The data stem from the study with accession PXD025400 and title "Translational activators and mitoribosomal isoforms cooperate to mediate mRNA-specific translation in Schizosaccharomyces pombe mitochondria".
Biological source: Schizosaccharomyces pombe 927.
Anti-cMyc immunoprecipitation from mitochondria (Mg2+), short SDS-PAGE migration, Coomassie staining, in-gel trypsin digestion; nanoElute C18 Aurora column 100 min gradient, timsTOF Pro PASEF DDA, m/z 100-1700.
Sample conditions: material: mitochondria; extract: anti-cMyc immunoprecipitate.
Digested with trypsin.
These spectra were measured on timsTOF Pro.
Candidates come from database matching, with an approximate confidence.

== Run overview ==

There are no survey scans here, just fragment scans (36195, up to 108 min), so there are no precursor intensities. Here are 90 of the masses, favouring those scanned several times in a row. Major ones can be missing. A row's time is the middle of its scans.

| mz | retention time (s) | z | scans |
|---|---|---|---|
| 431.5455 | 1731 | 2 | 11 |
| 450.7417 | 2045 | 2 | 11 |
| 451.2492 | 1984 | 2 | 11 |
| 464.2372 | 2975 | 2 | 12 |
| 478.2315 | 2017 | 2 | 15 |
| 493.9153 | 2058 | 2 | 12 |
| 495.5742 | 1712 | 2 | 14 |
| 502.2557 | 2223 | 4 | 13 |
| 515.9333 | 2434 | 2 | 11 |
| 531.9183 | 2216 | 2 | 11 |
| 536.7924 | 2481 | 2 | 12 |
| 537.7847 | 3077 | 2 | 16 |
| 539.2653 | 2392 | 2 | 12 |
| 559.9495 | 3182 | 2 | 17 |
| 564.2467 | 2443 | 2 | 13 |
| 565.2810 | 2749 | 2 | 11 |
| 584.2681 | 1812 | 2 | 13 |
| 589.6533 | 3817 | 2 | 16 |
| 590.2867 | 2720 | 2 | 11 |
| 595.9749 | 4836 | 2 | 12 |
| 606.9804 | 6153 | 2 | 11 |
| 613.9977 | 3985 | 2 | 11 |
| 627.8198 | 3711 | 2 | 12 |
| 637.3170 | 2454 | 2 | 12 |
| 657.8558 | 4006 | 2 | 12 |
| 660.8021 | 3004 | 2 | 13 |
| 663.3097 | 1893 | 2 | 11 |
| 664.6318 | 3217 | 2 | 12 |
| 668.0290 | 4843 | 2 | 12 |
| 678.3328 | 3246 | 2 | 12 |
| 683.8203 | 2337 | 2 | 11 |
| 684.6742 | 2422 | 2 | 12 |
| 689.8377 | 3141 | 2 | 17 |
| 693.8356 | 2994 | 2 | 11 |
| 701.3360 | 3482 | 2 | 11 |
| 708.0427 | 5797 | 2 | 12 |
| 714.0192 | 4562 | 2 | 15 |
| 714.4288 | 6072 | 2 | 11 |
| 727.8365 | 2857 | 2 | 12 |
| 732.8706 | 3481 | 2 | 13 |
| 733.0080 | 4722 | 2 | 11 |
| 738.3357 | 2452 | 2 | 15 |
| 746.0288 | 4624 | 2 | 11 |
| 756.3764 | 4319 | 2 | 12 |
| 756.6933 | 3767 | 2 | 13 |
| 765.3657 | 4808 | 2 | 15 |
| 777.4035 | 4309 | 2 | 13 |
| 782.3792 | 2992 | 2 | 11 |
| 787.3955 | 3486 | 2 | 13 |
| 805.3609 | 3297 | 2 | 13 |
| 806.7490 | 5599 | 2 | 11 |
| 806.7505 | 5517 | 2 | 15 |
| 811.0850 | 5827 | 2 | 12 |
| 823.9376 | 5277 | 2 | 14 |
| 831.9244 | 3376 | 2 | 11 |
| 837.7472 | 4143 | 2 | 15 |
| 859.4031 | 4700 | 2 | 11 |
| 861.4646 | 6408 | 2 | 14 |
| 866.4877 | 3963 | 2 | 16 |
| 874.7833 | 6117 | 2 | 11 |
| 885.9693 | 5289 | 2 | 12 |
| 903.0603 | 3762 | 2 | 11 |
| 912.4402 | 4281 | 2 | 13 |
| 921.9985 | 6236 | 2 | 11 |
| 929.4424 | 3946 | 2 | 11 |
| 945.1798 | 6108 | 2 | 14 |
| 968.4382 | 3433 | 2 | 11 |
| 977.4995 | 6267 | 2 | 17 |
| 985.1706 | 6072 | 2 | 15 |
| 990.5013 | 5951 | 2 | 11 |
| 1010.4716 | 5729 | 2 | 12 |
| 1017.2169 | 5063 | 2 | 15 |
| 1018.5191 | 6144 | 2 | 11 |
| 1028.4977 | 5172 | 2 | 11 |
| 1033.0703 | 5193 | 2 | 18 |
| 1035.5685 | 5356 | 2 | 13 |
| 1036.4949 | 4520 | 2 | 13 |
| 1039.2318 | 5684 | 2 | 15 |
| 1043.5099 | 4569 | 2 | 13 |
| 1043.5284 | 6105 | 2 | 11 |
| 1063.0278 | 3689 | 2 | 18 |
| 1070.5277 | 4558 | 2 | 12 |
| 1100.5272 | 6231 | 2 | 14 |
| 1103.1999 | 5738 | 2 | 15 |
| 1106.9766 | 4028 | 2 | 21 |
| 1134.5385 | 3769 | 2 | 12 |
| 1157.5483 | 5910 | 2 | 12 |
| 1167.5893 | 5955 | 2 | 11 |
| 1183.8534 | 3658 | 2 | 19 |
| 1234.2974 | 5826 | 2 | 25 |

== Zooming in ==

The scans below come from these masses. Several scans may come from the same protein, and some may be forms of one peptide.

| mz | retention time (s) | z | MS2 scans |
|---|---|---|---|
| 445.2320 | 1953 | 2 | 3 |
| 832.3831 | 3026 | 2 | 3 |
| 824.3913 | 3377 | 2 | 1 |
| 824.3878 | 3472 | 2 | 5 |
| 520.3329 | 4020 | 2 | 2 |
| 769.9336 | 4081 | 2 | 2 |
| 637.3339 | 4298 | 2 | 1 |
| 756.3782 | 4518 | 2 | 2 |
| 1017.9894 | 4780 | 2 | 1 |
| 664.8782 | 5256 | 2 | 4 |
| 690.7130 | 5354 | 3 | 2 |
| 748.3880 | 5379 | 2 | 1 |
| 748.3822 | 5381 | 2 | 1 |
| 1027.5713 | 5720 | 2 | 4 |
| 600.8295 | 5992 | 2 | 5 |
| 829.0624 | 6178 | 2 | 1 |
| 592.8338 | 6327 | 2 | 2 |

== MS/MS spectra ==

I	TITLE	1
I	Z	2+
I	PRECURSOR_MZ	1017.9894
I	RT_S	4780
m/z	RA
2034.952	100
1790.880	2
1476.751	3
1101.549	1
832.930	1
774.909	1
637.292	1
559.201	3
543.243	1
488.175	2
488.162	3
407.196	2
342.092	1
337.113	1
Match: (ac)-SDQDALDTQEKELLEMK, fairly confident, 90%
Assigned peaks: 407.196 [y3]; 488.162 [b4]; 559.201 [b5]; 1476.751 [y12]; 1790.880 [y15]; 2034.952 [parent]

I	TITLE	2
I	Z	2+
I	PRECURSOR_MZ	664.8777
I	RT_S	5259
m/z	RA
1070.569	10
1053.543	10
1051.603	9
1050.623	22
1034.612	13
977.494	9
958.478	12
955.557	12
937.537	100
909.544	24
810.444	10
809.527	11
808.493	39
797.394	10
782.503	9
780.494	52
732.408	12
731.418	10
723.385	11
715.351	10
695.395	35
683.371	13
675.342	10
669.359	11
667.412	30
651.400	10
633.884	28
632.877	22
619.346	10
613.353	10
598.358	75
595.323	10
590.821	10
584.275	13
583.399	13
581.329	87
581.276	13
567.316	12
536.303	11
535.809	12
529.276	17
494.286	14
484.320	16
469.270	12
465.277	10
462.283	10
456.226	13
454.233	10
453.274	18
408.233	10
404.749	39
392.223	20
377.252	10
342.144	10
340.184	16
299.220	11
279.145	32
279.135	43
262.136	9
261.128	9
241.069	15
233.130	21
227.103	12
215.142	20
Match: KILENPLEIM(ox)L, confident, 99%
Assigned peaks: 261.128 [y2-H2O]; 279.135 [y2]; 340.184 [internal PLE]; 392.223 [y3]; 404.749 [b7 2+]; 453.274 [internal PLEI]; 454.233 [internal LENP]; 469.270 [b8 2+]; 484.320 [b4]; 581.329 [b5-NH3]; 590.821 [b10-NH3 2+]; 598.358 [b5]; 632.877 [parent-CH4SO 2+]; 667.412 [a6]; 695.395 [b6]; 780.494 [a7]; 808.493 [b7]; 909.544 [a8]; 937.537 [b8]; 1050.623 [b9]

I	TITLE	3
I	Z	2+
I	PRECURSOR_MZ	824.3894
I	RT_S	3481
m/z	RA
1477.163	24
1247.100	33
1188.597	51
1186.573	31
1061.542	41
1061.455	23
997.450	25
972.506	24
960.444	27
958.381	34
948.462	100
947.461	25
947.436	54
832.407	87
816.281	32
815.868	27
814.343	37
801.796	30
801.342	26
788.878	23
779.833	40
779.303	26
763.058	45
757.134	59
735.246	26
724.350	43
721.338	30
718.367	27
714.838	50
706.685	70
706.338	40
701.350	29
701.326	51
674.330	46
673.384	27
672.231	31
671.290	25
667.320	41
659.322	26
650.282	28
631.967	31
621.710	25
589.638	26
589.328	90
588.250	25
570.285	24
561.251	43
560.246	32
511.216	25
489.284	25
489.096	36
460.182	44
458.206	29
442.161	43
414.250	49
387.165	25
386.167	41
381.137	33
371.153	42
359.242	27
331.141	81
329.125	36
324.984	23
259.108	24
Match: AMQEQLDNETEALR, confident, 99%
Assigned peaks: 331.141 [b3]; 359.242 [y3]; 386.167 [internal QEQ]; 460.182 [b4]; 560.246 [a5]; 588.250 [b5]; 589.328 [y5]; 659.322 [y11 2+]; 701.326 [b6]; 701.350 [y6-NH3]; 714.838 [y12-NH3 2+]; 718.367 [y6]; 788.878 [y13 2+]; 815.868 [parent-NH3 2+]; 832.407 [y7]; 947.436 [y8]; 1188.597 [y10]

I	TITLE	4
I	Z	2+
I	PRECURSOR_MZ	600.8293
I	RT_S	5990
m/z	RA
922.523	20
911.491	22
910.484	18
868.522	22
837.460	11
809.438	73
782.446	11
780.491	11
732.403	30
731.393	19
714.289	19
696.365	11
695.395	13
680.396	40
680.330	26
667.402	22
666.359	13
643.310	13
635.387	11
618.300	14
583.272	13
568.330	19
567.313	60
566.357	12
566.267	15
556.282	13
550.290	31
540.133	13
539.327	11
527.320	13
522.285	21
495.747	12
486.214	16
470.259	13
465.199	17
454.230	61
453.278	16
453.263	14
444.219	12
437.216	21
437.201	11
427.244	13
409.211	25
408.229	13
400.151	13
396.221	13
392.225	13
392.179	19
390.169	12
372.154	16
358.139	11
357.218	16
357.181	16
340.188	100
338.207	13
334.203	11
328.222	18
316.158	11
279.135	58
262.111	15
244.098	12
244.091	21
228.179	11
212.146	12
Relative to scan 2, this peptide measures about 128.10 Da lighter. Shared peaks include scan 2's y2 and y3. Shifted by that mass: scan 2's b5 to 470.259 (b4 here), b7 to 680.396 (b6 here), b8 to 809.438 (b7 here), b9 to 922.523 (b8 here).
Match: ILENPLEIM(ox)L, confident, 99%
Assigned peaks: 279.135 [y2]; 328.222 [a3]; 338.207 [b3-H2O]; 340.188 [internal PLE]; 390.169 [internal EIM(ox)]; 392.225 [y3]; 454.230 [internal LENP]; 470.259 [b4]; 550.290 [b5-NH3]; 567.313 [b5]; 667.402 [y6-CH4SO]; 680.396 [b6]; 731.393 [y6]; 809.438 [b7]; 910.484 [y8-CH4SO]; 922.523 [b8]

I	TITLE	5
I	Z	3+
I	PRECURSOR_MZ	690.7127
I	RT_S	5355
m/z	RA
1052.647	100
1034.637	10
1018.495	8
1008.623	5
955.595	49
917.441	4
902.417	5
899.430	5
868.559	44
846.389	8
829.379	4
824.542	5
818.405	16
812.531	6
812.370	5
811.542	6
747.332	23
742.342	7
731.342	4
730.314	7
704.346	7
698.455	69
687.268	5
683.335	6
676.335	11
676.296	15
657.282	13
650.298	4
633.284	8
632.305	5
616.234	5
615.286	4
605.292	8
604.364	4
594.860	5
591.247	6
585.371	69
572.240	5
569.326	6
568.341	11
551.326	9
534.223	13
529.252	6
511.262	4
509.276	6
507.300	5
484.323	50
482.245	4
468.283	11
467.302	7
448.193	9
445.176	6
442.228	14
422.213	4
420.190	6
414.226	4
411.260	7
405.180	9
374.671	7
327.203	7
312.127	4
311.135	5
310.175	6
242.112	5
Match: NVDISM(ox)AVATPSGLITPVIR, confident, 99%
Assigned peaks: 242.112 [internal PSG]; 311.135 [b3-H2O]; 405.180 [internal SM(ox)AV]; 411.260 [internal ITPV]; 442.228 [b4]; 467.302 [y4-NH3]; 468.283 [internal PSGLI]; 484.323 [y4]; 529.252 [b5]; 568.341 [y5-NH3]; 569.326 [internal PSGLIT]; 585.371 [y5]; 604.364 [y12-NH3 2+]; 676.296 [b6]; 683.335 [b7-CH4SO]; 698.455 [y6]; 730.314 [b7-NH3]; 747.332 [b7]; 811.542 [y7]; 818.405 [a8]; 829.379 [b8-NH3]; 846.389 [b8]; 868.559 [y8]; 899.430 [b9-H2O]; 917.441 [b9]; 955.595 [y9]; 1018.495 [b10]; 1034.637 [y10-H2O]; 1052.647 [y10]

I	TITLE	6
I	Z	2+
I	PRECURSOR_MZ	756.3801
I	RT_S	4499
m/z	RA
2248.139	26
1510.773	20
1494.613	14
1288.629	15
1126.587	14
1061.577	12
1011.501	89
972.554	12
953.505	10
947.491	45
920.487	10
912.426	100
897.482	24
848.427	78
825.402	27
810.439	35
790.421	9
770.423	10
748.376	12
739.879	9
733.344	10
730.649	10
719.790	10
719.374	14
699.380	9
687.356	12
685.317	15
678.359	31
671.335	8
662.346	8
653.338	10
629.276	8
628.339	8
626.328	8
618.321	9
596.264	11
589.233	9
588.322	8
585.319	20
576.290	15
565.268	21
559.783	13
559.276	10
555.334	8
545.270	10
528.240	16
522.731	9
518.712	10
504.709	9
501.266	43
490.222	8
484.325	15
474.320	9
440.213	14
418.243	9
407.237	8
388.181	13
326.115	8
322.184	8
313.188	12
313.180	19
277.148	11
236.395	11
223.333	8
Match: STAQLVSM(ox)LNEFR, confident, 99%
Assigned peaks: 313.188 [internal AQL]; 322.184 [y2]; 388.181 [b4]; 501.266 [b5]; 565.268 [y4]; 653.338 [y11-H2O 2+]; 662.346 [y11 2+]; 678.359 [y5]; 687.356 [b7]; 825.402 [y6]; 848.427 [y7-CH4SO]; 912.426 [y7]; 947.491 [b9]; 1011.501 [y8]

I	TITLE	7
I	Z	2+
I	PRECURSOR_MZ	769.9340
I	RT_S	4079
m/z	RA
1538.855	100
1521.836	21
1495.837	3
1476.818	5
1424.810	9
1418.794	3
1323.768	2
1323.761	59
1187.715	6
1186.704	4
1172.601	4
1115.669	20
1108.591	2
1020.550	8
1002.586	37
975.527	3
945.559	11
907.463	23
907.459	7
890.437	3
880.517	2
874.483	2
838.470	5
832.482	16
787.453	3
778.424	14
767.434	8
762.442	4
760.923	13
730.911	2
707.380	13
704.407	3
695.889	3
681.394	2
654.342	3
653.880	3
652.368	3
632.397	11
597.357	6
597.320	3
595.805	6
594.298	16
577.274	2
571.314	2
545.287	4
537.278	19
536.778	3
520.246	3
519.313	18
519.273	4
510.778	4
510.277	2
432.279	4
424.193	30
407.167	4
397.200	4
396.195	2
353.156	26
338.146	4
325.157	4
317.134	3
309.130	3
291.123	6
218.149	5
Match: NTHALGLAEISTLAK, confident, 99%
Assigned peaks: 218.149 [y2]; 353.156 [b3]; 396.195 [a4]; 407.167 [b4-NH3]; 424.193 [b4]; 432.279 [y4]; 510.778 [b10 2+]; 519.313 [y5]; 520.246 [b5-NH3]; 537.278 [b5]; 545.287 [b11-H2O 2+]; 577.274 [b6-NH3]; 594.298 [b6]; 632.397 [y6]; 707.380 [b7]; 760.923 [parent-H2O 2+]; 778.424 [b8]; 832.482 [y8]; 890.437 [b9-NH3]; 907.463 [b9]; 945.559 [y9]; 1002.586 [y10]; 1020.550 [b10]; 1115.669 [y11]; 1186.704 [y12]; 1323.761 [y13]; 1424.810 [y14]; 1538.855 [parent]

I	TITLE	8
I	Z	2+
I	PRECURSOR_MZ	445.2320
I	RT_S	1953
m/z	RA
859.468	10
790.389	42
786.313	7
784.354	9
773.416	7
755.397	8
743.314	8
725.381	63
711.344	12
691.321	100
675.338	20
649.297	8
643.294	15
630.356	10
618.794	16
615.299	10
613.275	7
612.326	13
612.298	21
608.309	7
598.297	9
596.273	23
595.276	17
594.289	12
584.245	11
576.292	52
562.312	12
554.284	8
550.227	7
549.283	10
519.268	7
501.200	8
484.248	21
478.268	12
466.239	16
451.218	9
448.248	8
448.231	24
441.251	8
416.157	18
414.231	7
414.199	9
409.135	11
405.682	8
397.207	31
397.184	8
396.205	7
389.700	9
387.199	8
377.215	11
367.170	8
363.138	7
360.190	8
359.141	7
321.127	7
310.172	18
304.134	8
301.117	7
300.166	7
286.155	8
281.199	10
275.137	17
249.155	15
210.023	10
Match: VVDGAMAAR, confident, 99%
Assigned peaks: 300.166 [y3-NH3]; 448.231 [y4]; 519.268 [y5]; 576.292 [y6]; 691.321 [y7]; 790.389 [y8]

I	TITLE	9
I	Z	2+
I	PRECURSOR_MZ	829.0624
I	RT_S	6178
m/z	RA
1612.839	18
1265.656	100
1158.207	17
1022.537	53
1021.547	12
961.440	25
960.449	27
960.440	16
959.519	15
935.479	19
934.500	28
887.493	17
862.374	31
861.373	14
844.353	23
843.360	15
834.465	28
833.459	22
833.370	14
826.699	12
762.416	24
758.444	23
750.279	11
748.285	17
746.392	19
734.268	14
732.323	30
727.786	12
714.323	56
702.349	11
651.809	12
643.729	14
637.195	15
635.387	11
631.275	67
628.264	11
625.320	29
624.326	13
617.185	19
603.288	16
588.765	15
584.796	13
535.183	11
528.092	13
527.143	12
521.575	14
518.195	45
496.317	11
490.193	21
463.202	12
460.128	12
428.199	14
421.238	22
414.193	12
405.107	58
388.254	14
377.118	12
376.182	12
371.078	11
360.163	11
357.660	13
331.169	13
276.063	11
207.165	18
Match: no reliable match

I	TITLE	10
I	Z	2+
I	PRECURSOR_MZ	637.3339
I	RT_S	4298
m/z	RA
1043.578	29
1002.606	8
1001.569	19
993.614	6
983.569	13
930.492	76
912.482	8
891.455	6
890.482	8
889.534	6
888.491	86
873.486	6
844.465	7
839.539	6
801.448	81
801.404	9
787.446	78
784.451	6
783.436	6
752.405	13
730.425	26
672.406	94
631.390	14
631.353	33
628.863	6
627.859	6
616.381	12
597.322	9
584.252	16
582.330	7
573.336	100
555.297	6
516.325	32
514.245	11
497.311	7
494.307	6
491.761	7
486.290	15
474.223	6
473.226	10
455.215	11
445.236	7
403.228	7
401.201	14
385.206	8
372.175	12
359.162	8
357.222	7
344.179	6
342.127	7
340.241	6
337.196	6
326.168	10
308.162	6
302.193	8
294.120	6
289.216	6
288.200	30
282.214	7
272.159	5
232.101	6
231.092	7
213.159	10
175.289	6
Match: ETLEEVGIDLR, confident, 99%
Assigned peaks: 288.200 [y2]; 326.168 [b3-H2O]; 344.179 [b3]; 372.175 [internal LEE]; 385.206 [internal VGID]; 403.228 [y3]; 455.215 [b4-H2O]; 473.226 [b4]; 573.336 [y5]; 584.252 [b5-H2O]; 672.406 [y6]; 783.436 [y7-H2O]; 801.448 [y7]; 912.482 [y8-H2O]; 930.492 [y8]; 1043.578 [y9]

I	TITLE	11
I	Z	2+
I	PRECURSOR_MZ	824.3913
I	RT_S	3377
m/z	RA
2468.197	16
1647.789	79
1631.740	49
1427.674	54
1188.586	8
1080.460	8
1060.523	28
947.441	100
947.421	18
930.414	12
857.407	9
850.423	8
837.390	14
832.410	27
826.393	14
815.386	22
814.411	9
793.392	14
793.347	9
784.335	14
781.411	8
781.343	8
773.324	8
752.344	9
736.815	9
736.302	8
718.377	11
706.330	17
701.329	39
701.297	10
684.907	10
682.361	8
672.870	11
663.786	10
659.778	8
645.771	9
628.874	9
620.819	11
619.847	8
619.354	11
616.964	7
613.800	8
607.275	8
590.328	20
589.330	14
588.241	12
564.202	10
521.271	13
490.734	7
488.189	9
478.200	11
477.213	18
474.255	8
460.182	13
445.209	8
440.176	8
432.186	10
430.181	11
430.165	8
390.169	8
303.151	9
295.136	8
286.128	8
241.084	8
The same precursor as scan 3, but 2 min earlier. Recurring here: that scan's b4, b5, b6, y5, y6, y7, y8 and y10.
Match: AMQEQLDNETEALR, fairly confident, 90%
Assigned peaks: 303.151 [a3]; 460.182 [b4]; 588.241 [b5]; 589.330 [y5]; 701.329 [b6]; 718.377 [y6]; 814.411 [y7-H2O]; 815.386 [parent-H2O 2+]; 832.410 [y7]; 930.414 [b8]; 947.441 [y8]; 1060.523 [y9]; 1188.586 [y10]; 1427.674 [y12-H2O]

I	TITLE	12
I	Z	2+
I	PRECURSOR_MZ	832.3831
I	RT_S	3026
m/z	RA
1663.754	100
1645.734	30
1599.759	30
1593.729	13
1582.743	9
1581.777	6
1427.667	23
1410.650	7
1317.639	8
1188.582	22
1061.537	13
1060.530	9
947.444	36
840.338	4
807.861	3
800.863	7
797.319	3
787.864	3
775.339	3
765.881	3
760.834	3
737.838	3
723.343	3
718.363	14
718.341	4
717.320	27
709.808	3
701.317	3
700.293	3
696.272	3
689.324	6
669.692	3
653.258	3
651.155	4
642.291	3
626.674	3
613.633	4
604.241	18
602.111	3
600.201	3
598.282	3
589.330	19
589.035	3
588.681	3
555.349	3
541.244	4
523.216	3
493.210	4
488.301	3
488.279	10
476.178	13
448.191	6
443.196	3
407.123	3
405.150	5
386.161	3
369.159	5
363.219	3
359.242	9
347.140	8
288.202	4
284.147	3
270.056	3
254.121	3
Relative to scan 11, this peptide measures about 15.98 Da heavier. The peaks in common include that scan's y5, y6, y8, y9 and y10. Moved by the same mass: scan 11's b4 to 476.178, b6 to 717.320.
Match: AM(ox)QEQLDNETEALR, confident, 99%
Assigned peaks: 288.202 [y2]; 347.140 [b3]; 359.242 [y3]; 476.178 [b4]; 488.279 [y4]; 589.330 [y5]; 604.241 [b5]; 689.324 [a6]; 700.293 [b6-NH3]; 717.320 [b6]; 718.363 [y6]; 723.343 [y12 2+]; 787.864 [y13-H2O 2+]; 947.444 [y8]; 1060.530 [y9]; 1188.582 [y10]; 1317.639 [y11]; 1427.667 [y12-H2O]; 1663.754 [parent]

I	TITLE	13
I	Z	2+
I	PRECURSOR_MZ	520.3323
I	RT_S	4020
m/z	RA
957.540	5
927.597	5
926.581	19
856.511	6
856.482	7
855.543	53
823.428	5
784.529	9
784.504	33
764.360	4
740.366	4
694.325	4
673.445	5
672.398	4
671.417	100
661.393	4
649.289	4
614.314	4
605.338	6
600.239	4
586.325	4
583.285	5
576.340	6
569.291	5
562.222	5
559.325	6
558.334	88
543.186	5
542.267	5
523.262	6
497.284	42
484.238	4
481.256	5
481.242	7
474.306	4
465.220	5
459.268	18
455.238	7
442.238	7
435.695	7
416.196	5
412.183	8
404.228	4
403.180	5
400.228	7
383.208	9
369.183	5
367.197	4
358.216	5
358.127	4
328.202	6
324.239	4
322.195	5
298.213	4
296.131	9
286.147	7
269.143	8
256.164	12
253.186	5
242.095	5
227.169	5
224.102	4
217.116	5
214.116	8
Match: IAAILVNVAR, confident, 99%
Assigned peaks: 256.164 [b3]; 298.213 [internal AIL]; 328.202 [y3-NH3]; 442.238 [y4-NH3]; 459.268 [y4]; 558.334 [y5]; 671.417 [y6]; 784.504 [y7]; 855.543 [y8]; 926.581 [y9]

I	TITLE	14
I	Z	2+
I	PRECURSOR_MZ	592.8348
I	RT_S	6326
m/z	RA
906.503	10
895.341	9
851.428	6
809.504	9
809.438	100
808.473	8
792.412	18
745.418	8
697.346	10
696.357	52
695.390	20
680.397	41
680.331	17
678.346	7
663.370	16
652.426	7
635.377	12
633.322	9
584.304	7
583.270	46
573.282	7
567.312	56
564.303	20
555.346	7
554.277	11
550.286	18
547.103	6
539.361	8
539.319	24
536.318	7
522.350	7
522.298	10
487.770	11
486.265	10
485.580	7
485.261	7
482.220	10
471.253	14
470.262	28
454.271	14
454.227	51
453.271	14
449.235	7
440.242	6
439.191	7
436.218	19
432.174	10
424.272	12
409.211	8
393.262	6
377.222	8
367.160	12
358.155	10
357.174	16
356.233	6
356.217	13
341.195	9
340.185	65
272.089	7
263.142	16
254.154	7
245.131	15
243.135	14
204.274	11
Compared with scan 4, this peptide measures about 15.99 Da lighter. Recurring here: scan 4's b4, b5, b6 and b7. Shifted by that mass: scan 4's y2 to 263.142.
Match: ILENPLEIML, confident, 99%
Assigned peaks: 245.131 [y2-H2O]; 263.142 [y2]; 340.185 [internal PLE]; 356.217 [b3]; 357.174 [internal LEN]; 453.271 [internal PLEI]; 454.227 [internal LENP]; 470.262 [b4]; 539.319 [a5]; 550.286 [b5-NH3]; 567.312 [b5]; 663.370 [b6-NH3]; 680.397 [b6]; 792.412 [b7-NH3]; 809.438 [b7]

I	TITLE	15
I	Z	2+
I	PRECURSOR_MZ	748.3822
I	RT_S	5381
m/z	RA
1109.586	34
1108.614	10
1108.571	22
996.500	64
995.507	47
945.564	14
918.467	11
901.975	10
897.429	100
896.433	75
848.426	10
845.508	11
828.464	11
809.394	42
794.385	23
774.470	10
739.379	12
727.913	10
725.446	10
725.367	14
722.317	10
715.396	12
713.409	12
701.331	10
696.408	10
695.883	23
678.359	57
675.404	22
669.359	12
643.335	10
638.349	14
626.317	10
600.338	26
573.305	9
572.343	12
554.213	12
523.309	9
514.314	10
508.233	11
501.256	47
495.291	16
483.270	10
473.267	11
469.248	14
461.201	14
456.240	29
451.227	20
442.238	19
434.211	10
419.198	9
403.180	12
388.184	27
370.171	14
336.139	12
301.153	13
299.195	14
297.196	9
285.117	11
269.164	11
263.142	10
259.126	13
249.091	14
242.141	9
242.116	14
Relative to scan 6, the neutral mass is about 16.00 Da lighter. Recurring here: scan 6's b4 and y5. Shifted by that mass: that scan's y6 to 809.394, y7 to 896.433, y8 to 995.507.
Match: STAQLVSMLNEFR, confident, 99%
Assigned peaks: 242.116 [b3-H2O]; 301.153 [internal TAQ]; 370.171 [b4-H2O]; 388.184 [b4]; 434.211 [y3-NH3]; 451.227 [y3]; 572.343 [a6]; 600.338 [b6]; 669.359 [b7-H2O]; 678.359 [y5]; 739.379 [parent-H2O 2+]; 809.394 [y6]; 896.433 [y7]; 995.507 [y8]; 1108.571 [y9]

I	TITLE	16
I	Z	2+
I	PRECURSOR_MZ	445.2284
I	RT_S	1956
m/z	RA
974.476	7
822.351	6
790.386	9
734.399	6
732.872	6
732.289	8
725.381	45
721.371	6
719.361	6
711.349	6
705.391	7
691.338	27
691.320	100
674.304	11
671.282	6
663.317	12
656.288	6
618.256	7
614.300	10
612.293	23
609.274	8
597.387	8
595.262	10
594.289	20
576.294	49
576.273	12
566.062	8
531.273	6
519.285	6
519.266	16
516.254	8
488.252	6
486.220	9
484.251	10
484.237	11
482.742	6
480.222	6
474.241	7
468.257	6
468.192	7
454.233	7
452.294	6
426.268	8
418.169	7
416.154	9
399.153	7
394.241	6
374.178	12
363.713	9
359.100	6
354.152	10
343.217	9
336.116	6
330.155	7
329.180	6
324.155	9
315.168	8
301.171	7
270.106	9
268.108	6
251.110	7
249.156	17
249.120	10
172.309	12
Same precursor as scan 8 and at about the same time. Recurring here: scan 8's y5, y6, y7 and y8.
Match: VVDGAMAAR, confident, 98%
Assigned peaks: 519.266 [y5]; 576.294 [y6]; 674.304 [y7-NH3]; 691.320 [y7]; 790.386 [y8]

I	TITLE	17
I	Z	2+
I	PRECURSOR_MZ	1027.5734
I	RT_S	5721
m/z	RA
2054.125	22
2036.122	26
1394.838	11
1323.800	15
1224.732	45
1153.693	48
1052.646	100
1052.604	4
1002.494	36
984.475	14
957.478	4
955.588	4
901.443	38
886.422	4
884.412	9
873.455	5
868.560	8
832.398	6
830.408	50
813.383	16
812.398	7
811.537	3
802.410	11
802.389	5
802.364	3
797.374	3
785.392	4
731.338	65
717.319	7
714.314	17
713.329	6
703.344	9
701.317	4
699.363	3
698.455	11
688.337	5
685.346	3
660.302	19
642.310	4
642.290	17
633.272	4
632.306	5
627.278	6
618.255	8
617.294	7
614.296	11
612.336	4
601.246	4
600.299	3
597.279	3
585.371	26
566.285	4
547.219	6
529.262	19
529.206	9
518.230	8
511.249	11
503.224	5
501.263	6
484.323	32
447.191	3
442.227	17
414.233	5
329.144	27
Against scan 5, this peptide measures about 15.98 Da lighter. Recurring here: scan 5's b5, y4, y5, y6, y7, y8, y9 and y10. Moved by the same mass: that scan's b6 to 660.302, b7 to 731.338, b8 to 830.408, b9 to 901.443, b10 to 1002.494.
Match: NVDISMAVATPSGLITPVIR, confident, 99%
Assigned peaks: 329.144 [b3]; 414.233 [a4]; 442.227 [b4]; 447.191 [internal DISM]; 484.323 [y4]; 501.263 [a5]; 511.249 [b5-H2O]; 529.262 [b5]; 585.371 [y5]; 632.306 [a6]; 642.290 [b6-H2O]; 660.302 [b6]; 698.455 [y6]; 703.344 [a7]; 713.329 [b7-H2O]; 714.314 [b7-NH3]; 731.338 [b7]; 802.410 [a8]; 811.537 [y7]; 812.398 [b8-H2O]; 813.383 [b8-NH3]; 830.408 [b8]; 868.560 [y8]; 873.455 [a9]; 884.412 [b9-NH3]; 901.443 [b9]; 955.588 [y9]; 984.475 [b10-H2O]; 1002.494 [b10]; 1052.646 [y10]; 1153.693 [y11]; 1224.732 [y12]; 1323.800 [y13]; 1394.838 [y14]; 2054.125 [parent]

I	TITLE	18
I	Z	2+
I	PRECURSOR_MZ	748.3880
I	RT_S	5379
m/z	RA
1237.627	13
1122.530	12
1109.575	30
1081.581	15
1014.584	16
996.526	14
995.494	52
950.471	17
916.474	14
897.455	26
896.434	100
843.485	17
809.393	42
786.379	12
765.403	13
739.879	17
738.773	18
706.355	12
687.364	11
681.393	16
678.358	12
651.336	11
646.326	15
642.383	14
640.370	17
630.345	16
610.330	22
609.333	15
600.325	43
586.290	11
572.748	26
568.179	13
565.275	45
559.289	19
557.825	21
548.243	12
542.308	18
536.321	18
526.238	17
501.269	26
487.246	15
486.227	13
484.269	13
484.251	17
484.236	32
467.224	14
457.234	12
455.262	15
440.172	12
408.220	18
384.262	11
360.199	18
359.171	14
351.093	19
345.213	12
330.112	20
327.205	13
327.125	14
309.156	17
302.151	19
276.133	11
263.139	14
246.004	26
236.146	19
Same precursor as scan 15 and at about the same time. Shared peaks include that scan's b6, y5, y6, y7 and y8.
Match: STAQLVSMLNEFR, fairly confident, 90%
Assigned peaks: 484.236 [b5-NH3]; 501.269 [b5]; 548.243 [y4-NH3]; 565.275 [y4]; 600.325 [b6]; 678.358 [y5]; 687.364 [b7]; 739.879 [parent-NH3 2+]; 809.393 [y6]; 896.434 [y7]; 995.494 [y8]

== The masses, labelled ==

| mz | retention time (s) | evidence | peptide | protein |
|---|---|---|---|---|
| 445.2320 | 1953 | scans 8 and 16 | VVDGAMAAR | lat1 |
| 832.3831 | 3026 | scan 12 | AM(ox)QEQLDNETEALR | pab2 |
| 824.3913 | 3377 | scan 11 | AMQEQLDNETEALR | pab2 |
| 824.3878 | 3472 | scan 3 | AMQEQLDNETEALR | pab2 |
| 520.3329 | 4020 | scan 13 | IAAILVNVAR | SPAC1F12.04c |
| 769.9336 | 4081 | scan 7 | NTHALGLAEISTLAK | lat1 |
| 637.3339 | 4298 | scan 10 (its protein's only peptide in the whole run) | ETLEEVGIDLR | SPAC14C4.10c (rests on one peptide) |
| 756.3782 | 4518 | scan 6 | STAQLVSM(ox)LNEFR | SPAC1F12.04c |
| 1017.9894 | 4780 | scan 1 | (ac)-SDQDALDTQEKELLEMK | pab2 |
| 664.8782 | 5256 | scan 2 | KILENPLEIM(ox)L | lat1 |
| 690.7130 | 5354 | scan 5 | NVDISM(ox)AVATPSGLITPVIR | lat1 |
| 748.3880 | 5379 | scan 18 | STAQLVSMLNEFR | SPAC1F12.04c |
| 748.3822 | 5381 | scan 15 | STAQLVSMLNEFR | SPAC1F12.04c |
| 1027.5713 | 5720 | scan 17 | NVDISMAVATPSGLITPVIR | lat1 |
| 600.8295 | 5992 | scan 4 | ILENPLEIM(ox)L | lat1 |
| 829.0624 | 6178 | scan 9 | unknown | - |
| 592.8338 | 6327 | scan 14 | ILENPLEIML | lat1 |

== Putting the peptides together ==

- Scans 1, 3, 11 and 12: 2 peptides of Polyadenylate-binding protein 2 (pab2, O14327). These scans cover residues 2-18 and 33-46 of its 166 residues.
- Scans 2, 4, 5, 7, 8, 14, 16 and 17: 5 peptides of Dihydrolipoyllysine-residue acetyltransferase component of pyruvate dehydrogenase complex, mitochondrial (lat1, O59816). These scans cover residues 343-377, 458-466 and 473-483 of its 483 residues.
- Scans 6, 13, 15 and 18: 2 peptides of Uncharacterized protein C1F12.04c (SPAC1F12.04c, Q10346). These scans cover residues 20-29 and 37-49 of its 191 residues.